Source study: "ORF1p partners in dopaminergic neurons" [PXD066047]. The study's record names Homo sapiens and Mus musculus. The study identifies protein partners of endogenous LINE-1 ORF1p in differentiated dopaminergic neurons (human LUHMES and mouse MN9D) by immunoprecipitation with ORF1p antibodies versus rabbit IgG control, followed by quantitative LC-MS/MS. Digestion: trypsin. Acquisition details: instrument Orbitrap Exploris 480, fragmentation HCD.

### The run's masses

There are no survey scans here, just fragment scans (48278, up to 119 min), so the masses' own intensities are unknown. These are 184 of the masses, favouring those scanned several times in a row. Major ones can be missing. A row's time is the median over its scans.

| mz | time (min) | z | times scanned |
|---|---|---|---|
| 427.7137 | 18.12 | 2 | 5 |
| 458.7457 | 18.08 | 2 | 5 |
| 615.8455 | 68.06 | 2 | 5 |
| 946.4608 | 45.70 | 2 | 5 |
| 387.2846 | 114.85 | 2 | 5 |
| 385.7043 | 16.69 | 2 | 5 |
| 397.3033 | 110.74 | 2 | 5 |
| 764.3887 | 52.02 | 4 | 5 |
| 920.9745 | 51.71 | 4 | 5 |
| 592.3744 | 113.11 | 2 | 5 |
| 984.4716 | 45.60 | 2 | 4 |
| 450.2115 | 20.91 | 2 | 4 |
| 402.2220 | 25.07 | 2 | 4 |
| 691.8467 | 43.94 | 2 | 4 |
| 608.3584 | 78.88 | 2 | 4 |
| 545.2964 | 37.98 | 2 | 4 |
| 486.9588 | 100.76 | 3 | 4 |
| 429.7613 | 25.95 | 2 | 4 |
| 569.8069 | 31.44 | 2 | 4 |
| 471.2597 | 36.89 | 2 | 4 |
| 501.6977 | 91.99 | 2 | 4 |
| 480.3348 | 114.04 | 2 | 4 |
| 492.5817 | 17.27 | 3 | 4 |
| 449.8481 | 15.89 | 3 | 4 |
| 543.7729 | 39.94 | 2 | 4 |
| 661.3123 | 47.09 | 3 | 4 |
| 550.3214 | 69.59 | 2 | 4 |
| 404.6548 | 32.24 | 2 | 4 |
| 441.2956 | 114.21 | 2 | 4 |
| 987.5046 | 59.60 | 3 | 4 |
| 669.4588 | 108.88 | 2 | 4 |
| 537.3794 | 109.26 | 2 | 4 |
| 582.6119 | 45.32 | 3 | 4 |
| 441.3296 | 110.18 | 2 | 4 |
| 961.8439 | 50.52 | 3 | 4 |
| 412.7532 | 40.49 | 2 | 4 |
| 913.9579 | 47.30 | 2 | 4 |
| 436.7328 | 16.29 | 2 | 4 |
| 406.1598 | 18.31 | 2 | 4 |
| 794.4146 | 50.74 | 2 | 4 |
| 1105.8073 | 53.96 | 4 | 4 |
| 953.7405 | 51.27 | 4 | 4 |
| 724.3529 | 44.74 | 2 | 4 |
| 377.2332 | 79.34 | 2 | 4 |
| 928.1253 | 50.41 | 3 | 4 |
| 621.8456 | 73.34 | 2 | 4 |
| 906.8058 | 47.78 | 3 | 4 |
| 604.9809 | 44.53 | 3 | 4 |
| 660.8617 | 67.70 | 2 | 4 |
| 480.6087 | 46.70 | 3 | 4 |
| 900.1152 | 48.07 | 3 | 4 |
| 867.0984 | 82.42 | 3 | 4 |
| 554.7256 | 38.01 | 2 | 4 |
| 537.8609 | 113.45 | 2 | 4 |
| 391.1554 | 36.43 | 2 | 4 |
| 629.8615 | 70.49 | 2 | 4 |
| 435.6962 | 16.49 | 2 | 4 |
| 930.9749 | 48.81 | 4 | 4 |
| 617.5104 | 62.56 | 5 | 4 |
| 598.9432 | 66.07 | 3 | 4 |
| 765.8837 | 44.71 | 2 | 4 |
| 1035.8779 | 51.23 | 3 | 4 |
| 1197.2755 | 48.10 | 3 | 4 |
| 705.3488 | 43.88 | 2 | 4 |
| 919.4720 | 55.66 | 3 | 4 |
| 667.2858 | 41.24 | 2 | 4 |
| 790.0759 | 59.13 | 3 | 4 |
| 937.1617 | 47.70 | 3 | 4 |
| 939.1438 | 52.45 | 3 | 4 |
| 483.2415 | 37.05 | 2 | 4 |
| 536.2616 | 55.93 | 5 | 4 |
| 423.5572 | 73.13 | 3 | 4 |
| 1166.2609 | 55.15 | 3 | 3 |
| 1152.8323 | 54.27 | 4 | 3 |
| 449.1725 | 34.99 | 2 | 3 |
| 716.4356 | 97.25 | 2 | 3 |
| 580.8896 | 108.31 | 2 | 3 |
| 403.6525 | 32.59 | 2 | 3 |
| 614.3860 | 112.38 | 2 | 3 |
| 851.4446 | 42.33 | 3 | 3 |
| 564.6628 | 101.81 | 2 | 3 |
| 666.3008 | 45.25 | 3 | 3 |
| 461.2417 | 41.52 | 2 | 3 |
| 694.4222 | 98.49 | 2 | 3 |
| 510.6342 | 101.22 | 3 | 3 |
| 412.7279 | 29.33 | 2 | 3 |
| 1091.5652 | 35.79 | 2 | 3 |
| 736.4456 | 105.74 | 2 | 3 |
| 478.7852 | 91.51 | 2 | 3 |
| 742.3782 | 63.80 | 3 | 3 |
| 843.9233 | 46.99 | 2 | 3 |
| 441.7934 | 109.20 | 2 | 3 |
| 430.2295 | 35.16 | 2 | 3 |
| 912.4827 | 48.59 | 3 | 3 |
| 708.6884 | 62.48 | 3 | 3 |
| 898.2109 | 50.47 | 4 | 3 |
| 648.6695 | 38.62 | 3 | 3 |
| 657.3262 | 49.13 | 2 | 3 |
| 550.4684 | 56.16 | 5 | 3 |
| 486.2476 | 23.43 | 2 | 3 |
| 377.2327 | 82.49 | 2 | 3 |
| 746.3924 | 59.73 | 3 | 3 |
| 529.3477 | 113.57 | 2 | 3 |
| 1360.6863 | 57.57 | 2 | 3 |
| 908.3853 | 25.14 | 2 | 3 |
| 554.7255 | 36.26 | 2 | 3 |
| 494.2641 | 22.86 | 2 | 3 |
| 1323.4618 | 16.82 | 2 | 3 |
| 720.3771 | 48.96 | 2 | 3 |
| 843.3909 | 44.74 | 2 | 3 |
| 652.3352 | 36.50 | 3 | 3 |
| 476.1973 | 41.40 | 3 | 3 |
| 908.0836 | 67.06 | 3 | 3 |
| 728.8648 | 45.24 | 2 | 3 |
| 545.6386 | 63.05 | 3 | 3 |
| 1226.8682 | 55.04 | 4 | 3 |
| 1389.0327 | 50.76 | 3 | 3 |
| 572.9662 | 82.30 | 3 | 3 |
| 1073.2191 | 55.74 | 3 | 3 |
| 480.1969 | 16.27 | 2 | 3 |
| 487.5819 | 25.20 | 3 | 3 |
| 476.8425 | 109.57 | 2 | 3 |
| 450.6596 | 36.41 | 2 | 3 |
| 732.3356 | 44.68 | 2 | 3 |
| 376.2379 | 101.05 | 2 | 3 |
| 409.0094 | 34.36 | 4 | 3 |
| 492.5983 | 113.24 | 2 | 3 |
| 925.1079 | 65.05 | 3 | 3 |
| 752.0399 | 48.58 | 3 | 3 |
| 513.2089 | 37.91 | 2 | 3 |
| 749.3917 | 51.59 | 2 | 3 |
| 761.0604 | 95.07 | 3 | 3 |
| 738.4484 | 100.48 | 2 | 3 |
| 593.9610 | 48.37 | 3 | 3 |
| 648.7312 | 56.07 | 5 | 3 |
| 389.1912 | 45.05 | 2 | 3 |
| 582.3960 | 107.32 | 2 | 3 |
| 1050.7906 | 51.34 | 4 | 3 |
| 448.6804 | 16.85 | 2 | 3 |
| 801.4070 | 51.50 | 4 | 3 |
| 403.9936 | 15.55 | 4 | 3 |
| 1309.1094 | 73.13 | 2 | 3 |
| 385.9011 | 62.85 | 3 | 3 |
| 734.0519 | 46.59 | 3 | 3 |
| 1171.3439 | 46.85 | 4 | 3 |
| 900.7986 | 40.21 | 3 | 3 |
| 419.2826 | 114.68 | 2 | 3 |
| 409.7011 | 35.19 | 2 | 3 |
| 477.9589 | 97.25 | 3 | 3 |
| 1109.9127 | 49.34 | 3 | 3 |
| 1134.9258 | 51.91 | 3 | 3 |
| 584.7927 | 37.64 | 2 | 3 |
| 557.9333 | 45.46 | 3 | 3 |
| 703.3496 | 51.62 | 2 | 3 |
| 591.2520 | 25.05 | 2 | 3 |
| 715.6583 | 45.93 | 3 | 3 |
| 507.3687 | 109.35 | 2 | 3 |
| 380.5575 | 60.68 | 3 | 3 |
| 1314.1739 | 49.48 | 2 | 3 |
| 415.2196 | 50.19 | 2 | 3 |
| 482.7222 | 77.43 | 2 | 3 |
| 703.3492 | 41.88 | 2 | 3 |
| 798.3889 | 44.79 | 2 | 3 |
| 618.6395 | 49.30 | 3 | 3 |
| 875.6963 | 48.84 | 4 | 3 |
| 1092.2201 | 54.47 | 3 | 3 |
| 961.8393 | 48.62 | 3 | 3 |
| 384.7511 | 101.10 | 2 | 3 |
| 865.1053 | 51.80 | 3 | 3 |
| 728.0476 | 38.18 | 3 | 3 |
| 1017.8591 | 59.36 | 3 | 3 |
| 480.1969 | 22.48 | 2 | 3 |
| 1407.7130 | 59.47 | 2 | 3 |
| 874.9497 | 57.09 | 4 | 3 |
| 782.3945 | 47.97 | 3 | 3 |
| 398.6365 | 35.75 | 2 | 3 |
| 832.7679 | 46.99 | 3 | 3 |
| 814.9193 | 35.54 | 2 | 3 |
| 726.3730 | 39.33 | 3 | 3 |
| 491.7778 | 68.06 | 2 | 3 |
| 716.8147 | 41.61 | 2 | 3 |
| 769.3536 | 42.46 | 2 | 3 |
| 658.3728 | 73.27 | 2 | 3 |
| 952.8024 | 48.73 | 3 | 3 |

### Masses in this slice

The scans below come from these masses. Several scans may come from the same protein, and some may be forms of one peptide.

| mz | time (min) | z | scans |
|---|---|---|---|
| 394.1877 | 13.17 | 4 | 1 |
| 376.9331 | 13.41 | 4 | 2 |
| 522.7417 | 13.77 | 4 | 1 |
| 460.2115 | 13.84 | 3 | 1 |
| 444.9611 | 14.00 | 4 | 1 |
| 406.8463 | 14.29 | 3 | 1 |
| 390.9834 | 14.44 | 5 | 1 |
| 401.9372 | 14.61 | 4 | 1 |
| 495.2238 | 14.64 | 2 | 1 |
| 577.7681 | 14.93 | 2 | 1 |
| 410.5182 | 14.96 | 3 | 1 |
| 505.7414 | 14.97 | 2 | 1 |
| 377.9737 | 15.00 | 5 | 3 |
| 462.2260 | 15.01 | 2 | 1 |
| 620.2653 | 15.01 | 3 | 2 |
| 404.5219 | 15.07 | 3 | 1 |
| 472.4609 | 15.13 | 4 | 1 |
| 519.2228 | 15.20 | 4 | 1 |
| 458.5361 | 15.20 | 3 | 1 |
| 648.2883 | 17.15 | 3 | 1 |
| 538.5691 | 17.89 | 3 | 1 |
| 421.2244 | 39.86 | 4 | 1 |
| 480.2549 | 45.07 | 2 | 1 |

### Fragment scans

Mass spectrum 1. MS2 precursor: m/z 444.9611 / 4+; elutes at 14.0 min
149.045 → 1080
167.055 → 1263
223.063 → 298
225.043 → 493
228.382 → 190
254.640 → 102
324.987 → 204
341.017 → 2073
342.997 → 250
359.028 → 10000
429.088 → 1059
First choice: unidentified

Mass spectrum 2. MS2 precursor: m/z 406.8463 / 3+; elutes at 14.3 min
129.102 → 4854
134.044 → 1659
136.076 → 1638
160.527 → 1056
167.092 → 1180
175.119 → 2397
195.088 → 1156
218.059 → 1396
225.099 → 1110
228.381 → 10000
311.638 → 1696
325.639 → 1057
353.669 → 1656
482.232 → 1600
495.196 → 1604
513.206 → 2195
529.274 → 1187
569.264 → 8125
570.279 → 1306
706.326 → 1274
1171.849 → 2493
First choice: HGSGSSHSSGYR [0.90]
Fragment matches: 569.264 is y5, 175.119 is y1, 513.206 is b6, 353.669 is y6++, 136.076 is imm. Y, 495.196 is b6-H2O, 482.232 is y4, 706.326 is y6, 167.092 is a2, 195.088 is b2, 225.099 is int. SH, 325.639 is b7++

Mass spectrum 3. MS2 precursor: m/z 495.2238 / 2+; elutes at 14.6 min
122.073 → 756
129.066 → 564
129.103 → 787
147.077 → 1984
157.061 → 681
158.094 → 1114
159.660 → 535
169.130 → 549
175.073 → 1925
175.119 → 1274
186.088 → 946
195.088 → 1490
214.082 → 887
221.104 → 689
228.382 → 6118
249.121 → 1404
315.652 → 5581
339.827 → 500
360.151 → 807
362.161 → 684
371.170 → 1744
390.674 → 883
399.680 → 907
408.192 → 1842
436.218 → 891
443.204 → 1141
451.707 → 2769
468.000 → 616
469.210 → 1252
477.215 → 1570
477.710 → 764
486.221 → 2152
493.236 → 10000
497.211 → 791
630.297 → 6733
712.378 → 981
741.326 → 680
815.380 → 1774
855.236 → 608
First choice: SSGQHGSSSR [0.99]
Fragment matches: 493.236 is y5, 630.297 is y6, 315.652 is y6++, 451.707 is y9++, 486.221 is p-H2O++, 147.077 is a2, 175.073 is b2, 408.192 is y8++, 815.380 is y8, 371.170 is y7-NH3++, 195.088 is int. HG, 175.119 is y1, 158.094 is y1-NH3, 186.088 is int. GQ, 399.680 is y8-NH3++, 436.218 is y4, 214.082 is b3-H2O, 360.151 is b4, 497.211 is b5, 157.061 is b2-H2O, 741.326 is y7-NH3

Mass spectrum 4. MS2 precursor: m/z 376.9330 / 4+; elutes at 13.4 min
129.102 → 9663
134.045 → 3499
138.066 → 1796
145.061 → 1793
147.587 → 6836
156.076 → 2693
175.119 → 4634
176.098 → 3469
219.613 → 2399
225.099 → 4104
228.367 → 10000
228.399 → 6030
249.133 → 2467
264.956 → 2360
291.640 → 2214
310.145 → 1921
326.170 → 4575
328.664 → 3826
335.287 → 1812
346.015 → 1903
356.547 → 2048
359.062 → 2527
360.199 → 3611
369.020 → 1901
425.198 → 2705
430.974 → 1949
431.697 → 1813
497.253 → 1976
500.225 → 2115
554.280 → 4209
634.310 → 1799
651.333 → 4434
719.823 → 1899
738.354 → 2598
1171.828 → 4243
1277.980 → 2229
First choice: RHGSGSGQSPGHGQR [0.99]
Fragment matches: 147.587 is b2++, 175.119 is y1, 326.170 is y6++, 651.333 is y6, 554.280 is y5, 360.199 is y3, 176.098 is b3++, 425.198 is y8-NH3++, 249.133 is y4++, 219.613 is b4++, 291.640 is b6++, 497.253 is y4, 634.310 is y6-NH3

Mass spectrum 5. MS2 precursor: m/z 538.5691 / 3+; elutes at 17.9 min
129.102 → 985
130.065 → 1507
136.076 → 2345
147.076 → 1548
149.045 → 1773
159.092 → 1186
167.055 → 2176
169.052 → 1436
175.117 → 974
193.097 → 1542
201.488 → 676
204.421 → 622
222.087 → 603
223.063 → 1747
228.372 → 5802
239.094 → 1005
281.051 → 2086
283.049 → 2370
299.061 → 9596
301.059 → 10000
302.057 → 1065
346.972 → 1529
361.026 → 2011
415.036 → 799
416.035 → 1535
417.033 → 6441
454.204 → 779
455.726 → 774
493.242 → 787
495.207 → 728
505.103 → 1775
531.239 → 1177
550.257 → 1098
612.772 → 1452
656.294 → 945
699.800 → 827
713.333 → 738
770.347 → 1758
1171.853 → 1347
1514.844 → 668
First choice: QSSSYGPHGYGSGRSS [0.99]
Fragment matches: 136.076 is imm. Y, 770.347 is y8, 612.772 is y12++, 531.239 is y11++, 550.257 is y6, 656.294 is y13++, 699.800 is y14++, 493.242 is y5, 454.204 is y9++, 713.333 is y7

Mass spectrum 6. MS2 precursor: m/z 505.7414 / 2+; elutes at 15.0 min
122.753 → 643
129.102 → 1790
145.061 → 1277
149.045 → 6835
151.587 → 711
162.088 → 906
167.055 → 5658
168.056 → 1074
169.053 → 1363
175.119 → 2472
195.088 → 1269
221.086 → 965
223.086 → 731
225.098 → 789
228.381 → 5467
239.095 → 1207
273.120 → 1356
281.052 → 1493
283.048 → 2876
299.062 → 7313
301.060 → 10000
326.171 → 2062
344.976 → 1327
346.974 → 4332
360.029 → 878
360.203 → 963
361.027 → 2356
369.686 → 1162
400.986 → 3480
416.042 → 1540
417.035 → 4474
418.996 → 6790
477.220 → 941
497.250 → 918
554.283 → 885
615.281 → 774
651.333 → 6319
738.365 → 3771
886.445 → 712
Compared with scan 4, the neutral mass is about 494.23 Da lighter. Shared peaks include scan 4's y1, y3, y5, y6 and y6++.
First choice: SGQSPGHGQR [0.99]
Fragment matches: 651.333 is y6, 738.365 is y7, 175.119 is y1, 326.171 is y6++, 273.120 is b3, 145.061 is b2, 369.686 is y7++, 360.203 is y3, 477.220 is int. PGHGQ, 554.283 is y5

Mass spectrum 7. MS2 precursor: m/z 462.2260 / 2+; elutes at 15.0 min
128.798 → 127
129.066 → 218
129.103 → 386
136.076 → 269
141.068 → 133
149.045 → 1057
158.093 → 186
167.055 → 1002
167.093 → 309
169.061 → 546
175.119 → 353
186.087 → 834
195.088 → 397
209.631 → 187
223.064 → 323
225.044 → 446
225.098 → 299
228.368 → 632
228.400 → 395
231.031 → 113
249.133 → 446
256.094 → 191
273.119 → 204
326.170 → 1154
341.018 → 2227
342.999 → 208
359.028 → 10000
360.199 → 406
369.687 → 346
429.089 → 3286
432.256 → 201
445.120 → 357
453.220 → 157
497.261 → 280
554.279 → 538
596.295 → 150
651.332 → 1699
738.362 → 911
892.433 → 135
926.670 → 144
Against scan 6, the neutral mass is about 87.03 Da lighter. Shared peaks include scan 6's y1, y3, y5, y6, y6++, y7 and y7++. Moved by the same mass: scan 6's b3 to 186.087 (b2 here).
First choice: GQSPGHGQR [0.99]
Fragment matches: 651.332 is y6, 326.170 is y6++, 738.362 is y7, 186.087 is b2, 169.061 is b2-NH3, 554.279 is y5, 249.133 is y4++, 360.199 is y3, 175.119 is y1, 369.687 is y7++, 497.261 is y4, 273.119 is b3, 256.094 is b3-NH3, 158.093 is a2, 453.220 is p-H2O++

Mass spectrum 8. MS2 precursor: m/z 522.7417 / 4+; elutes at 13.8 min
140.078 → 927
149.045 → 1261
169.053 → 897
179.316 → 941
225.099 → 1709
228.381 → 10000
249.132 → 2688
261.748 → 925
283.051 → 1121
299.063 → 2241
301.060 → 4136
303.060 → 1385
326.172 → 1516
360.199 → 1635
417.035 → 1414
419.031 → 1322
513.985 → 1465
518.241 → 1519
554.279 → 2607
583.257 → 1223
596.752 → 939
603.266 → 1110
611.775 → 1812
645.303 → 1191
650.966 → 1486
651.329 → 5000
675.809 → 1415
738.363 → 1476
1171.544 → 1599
Against scan 6, the neutral mass is about 1077.47 Da heavier. The peaks in common include that scan's y3, y5, y6, y6++ and y7.
First choice: HSSGRGQHSSGSGQSPGHGQR [0.90]
Fragment matches: 651.329 is y6, 249.132 is y4++, 554.279 is y5, 611.775 is b13++, 225.099 is b2, 360.199 is y3, 518.241 is p-H2O++++, 326.172 is y6++, 650.966 is y20+++, 738.363 is y7, 583.257 is b12++

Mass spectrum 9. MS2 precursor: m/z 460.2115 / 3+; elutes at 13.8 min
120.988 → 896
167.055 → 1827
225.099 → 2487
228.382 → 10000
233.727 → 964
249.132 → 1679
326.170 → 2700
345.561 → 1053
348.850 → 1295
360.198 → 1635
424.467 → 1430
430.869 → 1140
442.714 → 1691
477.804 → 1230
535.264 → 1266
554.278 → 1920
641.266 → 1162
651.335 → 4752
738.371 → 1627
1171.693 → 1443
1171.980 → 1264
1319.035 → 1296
Against scan 6, this peptide measures about 368.14 Da heavier. Recurring here: that scan's y3, y5, y6, y6++ and y7. Shifted by that mass: that scan's b3 to 641.266 (b7 here).
First choice: HSSGSGQSPGHGQR [0.90]
Fragment matches: 651.335 is y6, 326.170 is y6++, 225.099 is b2, 554.278 is y5, 249.132 is y4++, 360.198 is y3, 738.371 is y7, 641.266 is b7

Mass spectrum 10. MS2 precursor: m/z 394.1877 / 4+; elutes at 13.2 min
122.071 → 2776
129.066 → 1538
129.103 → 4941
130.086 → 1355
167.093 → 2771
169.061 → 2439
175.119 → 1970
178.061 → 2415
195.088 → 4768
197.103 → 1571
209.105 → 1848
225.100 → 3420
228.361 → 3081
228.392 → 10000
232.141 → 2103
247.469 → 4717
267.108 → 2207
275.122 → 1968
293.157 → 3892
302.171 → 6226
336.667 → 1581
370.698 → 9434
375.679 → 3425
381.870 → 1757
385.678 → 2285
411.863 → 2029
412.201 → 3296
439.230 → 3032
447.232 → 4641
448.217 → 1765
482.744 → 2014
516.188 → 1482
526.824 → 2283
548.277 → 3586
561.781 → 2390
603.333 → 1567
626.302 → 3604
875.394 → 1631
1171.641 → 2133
First choice: GQHESASHHASGRGR [0.98]
Fragment matches: 370.698 is y7++, 302.171 is y6++, 247.469 is y7+++, 293.157 is y8+++, 626.302 is y12++, 439.230 is y8++, 169.061 is b2-NH3, 561.781 is y11++, 232.141 is y2, 482.744 is y9++, 175.119 is y1, 603.333 is y6, 130.086 is y3+++

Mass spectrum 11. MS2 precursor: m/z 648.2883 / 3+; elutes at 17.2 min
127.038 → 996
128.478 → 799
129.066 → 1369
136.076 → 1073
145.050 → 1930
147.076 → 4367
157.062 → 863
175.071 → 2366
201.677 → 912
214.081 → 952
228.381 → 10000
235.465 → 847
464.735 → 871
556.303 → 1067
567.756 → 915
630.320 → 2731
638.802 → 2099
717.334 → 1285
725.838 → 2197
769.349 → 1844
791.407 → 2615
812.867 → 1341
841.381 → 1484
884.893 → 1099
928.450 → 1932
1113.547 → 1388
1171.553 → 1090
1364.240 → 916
First choice: SSSGSSSSYGQHGSGSRQSL [0.90]
Fragment matches: 147.076 is a2, 630.320 is y6-NH3, 791.407 is y8, 175.071 is b2, 725.838 is y14++, 638.802 is y12++, 928.450 is y9, 769.349 is y15++, 841.381 is y17++, 1113.547 is y11, 812.867 is y16++, 717.334 is y14-NH3++, 884.893 is y18++, 136.076 is imm. Y, 464.735 is y9++, 157.062 is b2-H2O

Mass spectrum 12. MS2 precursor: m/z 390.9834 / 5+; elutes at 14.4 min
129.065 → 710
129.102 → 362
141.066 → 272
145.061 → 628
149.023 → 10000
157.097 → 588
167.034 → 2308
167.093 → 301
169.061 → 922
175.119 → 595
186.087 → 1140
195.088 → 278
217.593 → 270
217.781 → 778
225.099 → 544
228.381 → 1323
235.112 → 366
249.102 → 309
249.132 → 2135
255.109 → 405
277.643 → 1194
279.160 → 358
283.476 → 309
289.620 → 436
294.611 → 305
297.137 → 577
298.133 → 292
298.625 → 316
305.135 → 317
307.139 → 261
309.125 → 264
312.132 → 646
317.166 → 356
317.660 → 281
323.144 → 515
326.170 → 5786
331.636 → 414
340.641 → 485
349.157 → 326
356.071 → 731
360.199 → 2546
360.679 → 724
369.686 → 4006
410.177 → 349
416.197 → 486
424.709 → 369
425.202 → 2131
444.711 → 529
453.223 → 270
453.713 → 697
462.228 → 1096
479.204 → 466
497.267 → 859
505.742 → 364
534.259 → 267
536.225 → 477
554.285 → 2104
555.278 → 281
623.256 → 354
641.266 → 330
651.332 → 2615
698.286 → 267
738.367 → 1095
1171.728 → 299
Relative to scan 8, the neutral mass is about 137.06 Da lighter. The peaks in common include that scan's y3, y4++, y5, y6, y6++ and y7.
First choice: SSGRGQHSSGSGQSPGHGQR [0.90]
Fragment matches: 326.170 is y6++, 369.686 is y7++, 651.332 is y6, 360.199 is y3, 249.132 is y4++, 425.202 is y8-NH3++, 554.285 is y5, 277.643 is y5++, 186.087 is b4-NH3++, 462.228 is y9++, 738.367 is y7, 217.781 is y6+++, 360.679 is y7-H2O++, 453.713 is y9-NH3++, 312.132 is int. HSS, 145.061 is int. SG, 175.119 is y1, 225.099 is int. HS, 323.144 is int. GQH, 424.709 is y8-H2O++, 505.742 is y10++, 410.177 is int. GQHS, 167.093 is int. GH-CO, 317.660 is y6-NH3++, 195.088 is int. GH, 453.223 is y9-H2O++

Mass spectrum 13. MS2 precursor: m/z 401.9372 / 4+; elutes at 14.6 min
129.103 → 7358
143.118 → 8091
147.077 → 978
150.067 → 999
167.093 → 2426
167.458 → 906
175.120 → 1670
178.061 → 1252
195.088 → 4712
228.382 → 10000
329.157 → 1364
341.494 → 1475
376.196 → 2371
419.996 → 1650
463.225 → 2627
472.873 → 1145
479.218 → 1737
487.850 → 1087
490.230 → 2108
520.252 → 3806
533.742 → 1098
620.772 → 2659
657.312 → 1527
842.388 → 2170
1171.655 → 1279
First choice: GLGHSSSHGQHGSGSGR [0.99]
Fragment matches: 143.118 is a2, 195.088 is int. GH, 520.252 is y6, 620.772 is y13++, 463.225 is y5, 167.093 is int. GH-CO, 376.196 is y4, 842.388 is y9, 490.230 is y10++, 175.120 is y1, 657.312 is y7, 329.157 is y7++, 533.742 is y11++

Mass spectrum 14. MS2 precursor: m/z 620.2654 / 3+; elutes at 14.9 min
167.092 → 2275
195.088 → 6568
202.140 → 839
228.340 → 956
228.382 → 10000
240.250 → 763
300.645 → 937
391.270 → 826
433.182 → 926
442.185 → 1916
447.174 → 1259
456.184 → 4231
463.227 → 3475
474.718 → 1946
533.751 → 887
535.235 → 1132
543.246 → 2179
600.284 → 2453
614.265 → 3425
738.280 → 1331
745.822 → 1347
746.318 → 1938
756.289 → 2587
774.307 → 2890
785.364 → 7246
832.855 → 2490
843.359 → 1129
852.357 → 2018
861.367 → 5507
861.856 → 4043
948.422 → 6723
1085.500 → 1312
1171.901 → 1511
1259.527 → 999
First choice: HGSSSGSSSHYGQHGSGSR [0.99]
Fragment matches: 785.364 is y8, 948.422 is y9, 195.088 is b2, 861.367 is y18++, 456.184 is b5, 463.227 is y5, 614.265 is p-H2O+++, 774.307 is b9, 756.289 is b9-H2O, 832.855 is y17++, 600.284 is y6, 167.092 is a2, 543.246 is y10++, 852.357 is y18-H2O++, 474.718 is y9++, 746.318 is y15++ iso1, 745.822 is y15++, 1085.500 is y10, 447.174 is b10-H2O++, 300.645 is y6++

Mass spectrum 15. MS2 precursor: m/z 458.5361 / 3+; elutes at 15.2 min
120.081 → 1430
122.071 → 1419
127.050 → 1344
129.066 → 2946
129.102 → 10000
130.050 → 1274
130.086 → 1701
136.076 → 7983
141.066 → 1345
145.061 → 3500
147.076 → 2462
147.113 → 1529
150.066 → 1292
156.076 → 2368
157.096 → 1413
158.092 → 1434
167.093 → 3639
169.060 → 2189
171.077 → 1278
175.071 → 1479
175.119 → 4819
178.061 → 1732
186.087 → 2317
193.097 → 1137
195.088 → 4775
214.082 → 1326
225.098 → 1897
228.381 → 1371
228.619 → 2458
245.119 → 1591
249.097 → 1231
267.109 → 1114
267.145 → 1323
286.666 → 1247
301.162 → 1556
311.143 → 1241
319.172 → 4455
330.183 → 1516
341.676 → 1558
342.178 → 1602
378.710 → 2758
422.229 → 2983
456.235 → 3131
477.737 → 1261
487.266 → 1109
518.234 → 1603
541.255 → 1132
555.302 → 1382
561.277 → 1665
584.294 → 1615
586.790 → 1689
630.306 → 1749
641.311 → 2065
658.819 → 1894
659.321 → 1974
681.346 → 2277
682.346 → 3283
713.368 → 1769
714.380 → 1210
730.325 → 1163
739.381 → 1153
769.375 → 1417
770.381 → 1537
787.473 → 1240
First choice: GSGHSSGYGQHGSR [0.99]
Fragment matches: 136.076 is imm. Y, 175.119 is y1, 319.172 is y3, 145.061 is b2, 456.235 is y4, 228.619 is y4++, 641.311 is y6, 584.294 is y5, 518.234 is y10++, 301.162 is y3-H2O, 158.092 is y1-NH3, 127.050 is b2-H2O

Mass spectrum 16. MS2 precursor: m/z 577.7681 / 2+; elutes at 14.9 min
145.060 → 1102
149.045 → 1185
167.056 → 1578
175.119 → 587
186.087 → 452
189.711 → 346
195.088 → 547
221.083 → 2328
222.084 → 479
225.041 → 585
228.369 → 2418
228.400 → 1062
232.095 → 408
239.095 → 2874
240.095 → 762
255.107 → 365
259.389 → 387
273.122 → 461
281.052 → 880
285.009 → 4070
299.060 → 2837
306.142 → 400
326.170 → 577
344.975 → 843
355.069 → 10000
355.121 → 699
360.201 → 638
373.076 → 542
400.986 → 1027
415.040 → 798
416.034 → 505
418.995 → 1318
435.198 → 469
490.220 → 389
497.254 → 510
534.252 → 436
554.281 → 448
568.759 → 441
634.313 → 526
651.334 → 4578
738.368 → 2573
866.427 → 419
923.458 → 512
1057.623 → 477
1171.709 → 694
Compared with scan 6, this peptide measures about 144.05 Da heavier. Recurring here: that scan's b2, y1, y3, y5, y6, y6++ and y7.
First choice: SGSGQSPGHGQR [0.99]
Fragment matches: 651.334 is y6, 738.368 is y7, 145.060 is b2, 360.201 is y3, 175.119 is y1, 326.170 is y6++, 634.313 is y6-NH3, 923.458 is y9, 497.254 is y4, 273.122 is int. SGQ, 554.281 is y5, 568.759 is p-H2O++, 534.252 is y11++, 866.427 is y8, 232.095 is b3, 255.107 is int. SGQ-H2O

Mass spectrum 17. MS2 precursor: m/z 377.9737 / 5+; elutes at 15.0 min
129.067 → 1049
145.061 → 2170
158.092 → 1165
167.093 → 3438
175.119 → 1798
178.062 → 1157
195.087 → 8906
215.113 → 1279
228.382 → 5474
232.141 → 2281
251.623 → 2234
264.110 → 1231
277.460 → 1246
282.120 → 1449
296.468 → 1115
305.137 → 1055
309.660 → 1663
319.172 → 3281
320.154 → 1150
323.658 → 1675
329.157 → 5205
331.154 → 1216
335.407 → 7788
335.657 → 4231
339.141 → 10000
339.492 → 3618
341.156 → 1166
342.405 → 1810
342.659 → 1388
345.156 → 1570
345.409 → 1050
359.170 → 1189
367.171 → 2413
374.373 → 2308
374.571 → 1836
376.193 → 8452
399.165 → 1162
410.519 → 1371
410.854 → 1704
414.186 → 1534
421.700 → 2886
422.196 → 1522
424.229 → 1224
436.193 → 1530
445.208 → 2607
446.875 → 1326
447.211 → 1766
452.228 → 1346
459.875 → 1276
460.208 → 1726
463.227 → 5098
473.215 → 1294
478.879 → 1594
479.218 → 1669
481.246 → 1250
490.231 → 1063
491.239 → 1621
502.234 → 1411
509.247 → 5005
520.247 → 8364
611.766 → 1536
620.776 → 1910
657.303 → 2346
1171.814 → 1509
Relative to scan 13, this peptide measures about 281.11 Da heavier. Shared peaks include scan 13's y1, y4, y5, y6, y7, y7++, y10++ and y13++.
First choice: HGSGLGHSSSHGQHGSGSGR [0.99]
Fragment matches: 339.141 is b4, 195.087 is b2, 376.193 is y4, 520.247 is y6, 329.157 is y7++, 463.227 is y5, 509.247 is b6, 167.093 is a2, 319.172 is y3, 421.700 is y9++, 367.171 is b8++, 657.303 is y7, 374.373 is p-H2O^5, 232.141 is y2, 251.623 is y6-H2O++, 145.061 is int. GS, 620.776 is y13++, 374.571 is p-NH3^5, 175.119 is y1, 460.208 is int. HGQH, 410.854 is b13+++ iso1, 323.658 is b7++, 479.218 is y15+++ iso1, 491.239 is b6-H2O, 478.879 is y15+++, 611.766 is y13-H2O++, 414.186 is y13+++, 282.120 is b3, 502.234 is y6-H2O, 410.519 is b13+++, 452.228 is b5, 215.113 is y2-NH3, 459.875 is y14+++, 264.110 is b3-H2O, 424.229 is a5, 359.170 is y4-NH3, 158.092 is y1-NH3, 399.165 is int. HSSS, 320.154 is y7-H2O++, 490.231 is y10++

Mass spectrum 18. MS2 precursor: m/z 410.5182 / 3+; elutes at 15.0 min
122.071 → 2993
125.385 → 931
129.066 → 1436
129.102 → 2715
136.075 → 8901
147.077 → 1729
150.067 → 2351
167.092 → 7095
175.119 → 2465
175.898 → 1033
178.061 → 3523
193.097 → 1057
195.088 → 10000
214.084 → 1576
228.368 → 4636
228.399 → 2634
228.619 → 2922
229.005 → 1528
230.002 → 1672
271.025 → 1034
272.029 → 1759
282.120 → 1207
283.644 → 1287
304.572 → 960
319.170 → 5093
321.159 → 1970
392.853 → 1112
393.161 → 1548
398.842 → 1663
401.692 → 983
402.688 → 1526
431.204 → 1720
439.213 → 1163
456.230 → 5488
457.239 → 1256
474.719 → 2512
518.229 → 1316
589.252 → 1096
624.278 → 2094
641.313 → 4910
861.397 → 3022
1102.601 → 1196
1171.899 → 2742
Relative to scan 15, this peptide measures about 144.05 Da lighter. Recurring here: scan 15's y1, y3, y4, y4++, y6 and y10++.
First choice: GHSSGYGQHGSR [0.99]
Fragment matches: 195.088 is b2, 136.075 is imm. Y, 167.092 is a2, 456.230 is y4, 319.170 is y3, 641.313 is y6, 861.397 is y8, 228.619 is y4++, 474.719 is y9++, 175.119 is y1, 624.278 is y6-NH3, 321.159 is y6++, 431.204 is y8++, 402.688 is y7++, 518.229 is y10++, 283.644 is y5-H2O++, 282.120 is b3

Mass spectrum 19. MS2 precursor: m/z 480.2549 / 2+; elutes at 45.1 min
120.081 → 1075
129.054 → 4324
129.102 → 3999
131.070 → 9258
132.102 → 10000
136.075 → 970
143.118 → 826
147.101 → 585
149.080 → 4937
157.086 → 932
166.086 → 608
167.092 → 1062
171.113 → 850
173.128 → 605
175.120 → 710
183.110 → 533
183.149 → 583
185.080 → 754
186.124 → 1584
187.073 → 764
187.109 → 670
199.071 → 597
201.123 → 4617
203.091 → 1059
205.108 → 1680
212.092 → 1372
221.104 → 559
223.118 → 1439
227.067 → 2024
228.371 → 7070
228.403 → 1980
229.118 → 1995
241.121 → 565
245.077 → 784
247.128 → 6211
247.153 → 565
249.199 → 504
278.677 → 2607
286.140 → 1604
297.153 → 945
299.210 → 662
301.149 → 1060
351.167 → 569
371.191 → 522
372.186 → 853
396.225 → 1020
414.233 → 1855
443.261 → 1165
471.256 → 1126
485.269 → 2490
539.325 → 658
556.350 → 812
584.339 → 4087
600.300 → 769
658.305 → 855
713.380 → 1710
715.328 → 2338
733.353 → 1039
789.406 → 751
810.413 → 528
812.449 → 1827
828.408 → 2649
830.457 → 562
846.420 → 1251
First choice: LGKDAVEDL [0.99]
Fragment matches: 132.102 is y1, 247.128 is y2, 584.339 is b6, 828.408 is b8, 485.269 is b5, 229.118 is y2-H2O, 414.233 is b4, 713.380 is b7, 286.140 is int. DAV, 846.420 is y8, 471.256 is p-H2O++, 301.149 is int. GKD, 396.225 is b4-H2O, 372.186 is int. GKDA, 171.113 is b2, 143.118 is a2, 789.406 is y7, 299.210 is b3

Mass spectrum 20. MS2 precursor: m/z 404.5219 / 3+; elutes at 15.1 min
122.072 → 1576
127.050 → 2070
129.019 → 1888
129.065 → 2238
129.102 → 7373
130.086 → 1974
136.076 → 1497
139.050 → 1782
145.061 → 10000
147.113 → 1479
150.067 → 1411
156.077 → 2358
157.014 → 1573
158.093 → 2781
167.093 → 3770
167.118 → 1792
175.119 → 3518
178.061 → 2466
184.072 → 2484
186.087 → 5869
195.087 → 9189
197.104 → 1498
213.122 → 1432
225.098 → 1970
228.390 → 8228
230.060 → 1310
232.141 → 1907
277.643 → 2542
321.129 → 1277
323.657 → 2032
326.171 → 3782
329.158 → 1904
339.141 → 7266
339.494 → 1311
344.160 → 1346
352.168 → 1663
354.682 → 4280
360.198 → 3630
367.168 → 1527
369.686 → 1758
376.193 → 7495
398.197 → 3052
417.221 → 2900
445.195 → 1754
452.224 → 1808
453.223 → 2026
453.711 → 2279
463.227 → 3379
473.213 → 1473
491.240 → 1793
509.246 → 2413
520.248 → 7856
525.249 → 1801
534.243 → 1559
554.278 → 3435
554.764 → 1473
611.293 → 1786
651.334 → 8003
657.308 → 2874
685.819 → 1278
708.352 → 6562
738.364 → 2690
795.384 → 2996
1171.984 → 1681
Compared with scan 16, the neutral mass is about 57.02 Da heavier. The peaks in common include that scan's y1, y3, y5, y6, y6++ and y7.
First choice: GSGSGQSPGHGQR [0.95]
Fragment matches: 145.061 is b2, 651.334 is y6, 326.171 is y6++, 360.198 is y3, 175.119 is y1, 554.278 is y5, 158.093 is y1-NH3, 738.364 is y7, 277.643 is y5++, 184.072 is b3-H2O, 453.711 is y9-NH3++, 127.050 is b2-H2O, 453.223 is y9-H2O++, 525.249 is y11-H2O++, 369.686 is y7++

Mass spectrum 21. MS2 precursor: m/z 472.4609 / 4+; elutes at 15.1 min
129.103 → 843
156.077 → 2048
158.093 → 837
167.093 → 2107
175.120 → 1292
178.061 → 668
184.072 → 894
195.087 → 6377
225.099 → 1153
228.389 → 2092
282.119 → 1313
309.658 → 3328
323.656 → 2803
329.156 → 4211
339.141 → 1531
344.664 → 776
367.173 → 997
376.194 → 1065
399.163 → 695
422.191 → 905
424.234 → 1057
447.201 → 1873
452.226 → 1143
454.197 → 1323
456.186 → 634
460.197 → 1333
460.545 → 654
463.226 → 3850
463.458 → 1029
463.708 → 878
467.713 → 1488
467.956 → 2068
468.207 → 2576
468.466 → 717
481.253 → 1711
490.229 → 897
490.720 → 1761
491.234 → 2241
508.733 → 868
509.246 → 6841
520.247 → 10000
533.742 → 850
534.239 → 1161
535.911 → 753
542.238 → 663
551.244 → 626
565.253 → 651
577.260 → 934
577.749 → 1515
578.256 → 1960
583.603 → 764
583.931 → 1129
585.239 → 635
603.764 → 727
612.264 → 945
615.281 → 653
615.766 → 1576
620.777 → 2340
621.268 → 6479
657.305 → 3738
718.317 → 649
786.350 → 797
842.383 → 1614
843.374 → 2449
Compared with scan 17, this peptide measures about 0.98 Da heavier. Recurring here: that scan's b7++, b8++, y1, y4, y5, y6, y7 and y7++. Moved by the same mass, divided by the ion's charge: that scan's y9++ to 422.191, y10++ to 490.720, y13++ to 621.268, y14+++ to 460.197.
First choice: HGSGLGHSSSHGQ[+0.9840]HGSGSGR [0.99]
Fragment matches: 520.247 is y6, 509.246 is b6, 621.268 is y13++, 195.087 is b2, 329.156 is y7++, 463.226 is y5, 657.305 is y7, 323.656 is b7++, 468.207 is p-NH3++++, 843.374 is y9, 491.234 is b6-H2O, 167.093 is a2, 467.956 is p-H2O++++, 578.256 is y12++ iso1, 490.720 is y10++, 481.253 is a6, 615.766 is b13++, 339.141 is b4, 577.749 is y12++, 460.197 is y14+++, 282.119 is b3, 175.120 is y1, 534.239 is y11++, 225.099 is int. HS, 452.226 is b5, 583.931 is y19+++, 376.194 is y4, 367.173 is b8++, 612.264 is y13-H2O++, 422.191 is y9++, 158.093 is y1-NH3, 786.350 is y8, 535.911 is y17+++, 399.163 is int. HSSS, 542.238 is b12-H2O++, 718.317 is y15++, 551.244 is b12++

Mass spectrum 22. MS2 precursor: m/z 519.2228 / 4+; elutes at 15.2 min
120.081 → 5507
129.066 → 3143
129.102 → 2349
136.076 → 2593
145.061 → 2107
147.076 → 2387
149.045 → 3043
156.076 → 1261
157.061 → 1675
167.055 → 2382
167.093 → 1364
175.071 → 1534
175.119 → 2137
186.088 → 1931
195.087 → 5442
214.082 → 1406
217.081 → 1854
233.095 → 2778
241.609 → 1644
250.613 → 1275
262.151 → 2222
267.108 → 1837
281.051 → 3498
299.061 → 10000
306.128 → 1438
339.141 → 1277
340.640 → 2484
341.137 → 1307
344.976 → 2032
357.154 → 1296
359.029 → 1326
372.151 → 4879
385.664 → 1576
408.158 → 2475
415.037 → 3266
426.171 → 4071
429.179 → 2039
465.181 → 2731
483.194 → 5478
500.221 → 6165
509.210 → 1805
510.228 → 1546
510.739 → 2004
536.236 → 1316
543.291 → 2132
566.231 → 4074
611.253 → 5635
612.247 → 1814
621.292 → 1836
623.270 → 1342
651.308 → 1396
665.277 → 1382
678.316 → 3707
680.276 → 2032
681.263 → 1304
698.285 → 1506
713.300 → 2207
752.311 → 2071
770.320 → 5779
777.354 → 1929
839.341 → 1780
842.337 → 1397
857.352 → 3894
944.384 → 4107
First choice: HGSSSGSSSHYGQHGSGSRQS [0.60]
Fragment matches: 195.087 is b2, 566.231 is b12++, 678.316 is y7, 136.076 is imm. Y, 217.081 is y2-NH3, 621.292 is y6, 167.093 is a2

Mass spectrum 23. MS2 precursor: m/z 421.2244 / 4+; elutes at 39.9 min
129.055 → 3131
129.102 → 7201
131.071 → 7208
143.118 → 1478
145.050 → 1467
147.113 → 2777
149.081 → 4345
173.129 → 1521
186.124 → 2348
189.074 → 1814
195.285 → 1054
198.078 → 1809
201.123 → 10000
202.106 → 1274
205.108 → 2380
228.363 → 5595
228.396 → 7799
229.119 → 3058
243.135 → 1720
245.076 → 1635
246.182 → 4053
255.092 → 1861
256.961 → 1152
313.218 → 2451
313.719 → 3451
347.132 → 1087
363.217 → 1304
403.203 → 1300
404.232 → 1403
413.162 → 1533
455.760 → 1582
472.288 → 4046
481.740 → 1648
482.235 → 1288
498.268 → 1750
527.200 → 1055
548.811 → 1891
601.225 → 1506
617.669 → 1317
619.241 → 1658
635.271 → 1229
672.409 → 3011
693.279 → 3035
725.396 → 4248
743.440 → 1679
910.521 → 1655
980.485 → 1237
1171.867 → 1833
First choice: VEDLESVGKGAVHDVK [0.90]
Fragment matches: 201.123 is a2, 129.102 is y1-H2O, 725.396 is y7, 246.182 is y2, 229.119 is b2, 147.113 is y1, 548.811 is y11++, 498.268 is y4, 910.521 is y9, 455.760 is y9++

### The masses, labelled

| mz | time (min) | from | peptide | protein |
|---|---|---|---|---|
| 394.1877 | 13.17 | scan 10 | GQHESASHHASGRGR | HRNR, a contaminant |
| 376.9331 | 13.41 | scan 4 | RHGSGSGQSPGHGQR | HRNR, a contaminant |
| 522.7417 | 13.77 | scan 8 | HSSGRGQHSSGSGQSPGHGQR | HRNR, a contaminant |
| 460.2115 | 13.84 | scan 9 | HSSGSGQSPGHGQR | HRNR, a contaminant |
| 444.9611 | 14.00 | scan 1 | not assigned | - |
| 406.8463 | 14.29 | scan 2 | HGSGSSHSSGYR | HRNR, a contaminant |
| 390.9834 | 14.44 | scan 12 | SSGRGQHSSGSGQSPGHGQR | HRNR, a contaminant |
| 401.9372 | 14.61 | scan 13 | GLGHSSSHGQHGSGSGR | HRNR, a contaminant |
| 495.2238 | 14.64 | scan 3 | SSGQHGSSSR | HRNR, a contaminant |
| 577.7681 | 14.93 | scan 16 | SGSGQSPGHGQR | HRNR, a contaminant |
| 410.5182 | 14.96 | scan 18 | GHSSGYGQHGSR | HRNR, a contaminant |
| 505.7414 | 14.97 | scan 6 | SGQSPGHGQR | HRNR, a contaminant |
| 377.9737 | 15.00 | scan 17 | HGSGLGHSSSHGQHGSGSGR | HRNR, a contaminant |
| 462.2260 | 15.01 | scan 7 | GQSPGHGQR | HRNR, a contaminant |
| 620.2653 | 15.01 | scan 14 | HGSSSGSSSHYGQHGSGSR | HRNR, a contaminant |
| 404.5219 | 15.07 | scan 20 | GSGSGQSPGHGQR | HRNR, a contaminant |
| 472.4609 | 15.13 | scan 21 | HGSGLGHSSSHGQ[+0.9840]HGSGSGR | HRNR, a contaminant |
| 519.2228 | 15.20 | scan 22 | HGSSSGSSSHYGQHGSGSRQS (uncertain) | HRNR, a contaminant, if the peptide is right |
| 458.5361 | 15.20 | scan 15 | GSGHSSGYGQHGSR | HRNR, a contaminant |
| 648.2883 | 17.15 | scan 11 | SSSGSSSSYGQHGSGSRQSL | HRNR, a contaminant |
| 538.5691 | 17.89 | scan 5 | QSSSYGPHGYGSGRSS | HRNR, a contaminant |
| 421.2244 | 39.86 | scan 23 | VEDLESVGKGAVHDVK | DCD, a contaminant |
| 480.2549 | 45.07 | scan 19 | LGKDAVEDL | DCD, a contaminant |

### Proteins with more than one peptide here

- Scans 2, 3, 4, 5, 6, 7, 8, 9, 10, 11, 12, 13, 14, 15, 16, 17, 18, 20 and 21: 18 peptides of Hornerin (HRNR, Q86YZ3), a common contaminant. These scans cover residues 250-263, 275-294, 386-395, 409-429, 554-569, 716-727, 868-896, 1209-1227 and 1248-1267 of its 2850 residues. Scan 22 may belong here too.
- Scans 19 and 23: 2 peptides of Dermcidin (DCD, P81605), a common contaminant. These scans cover residues 83-103 of its 110 residues.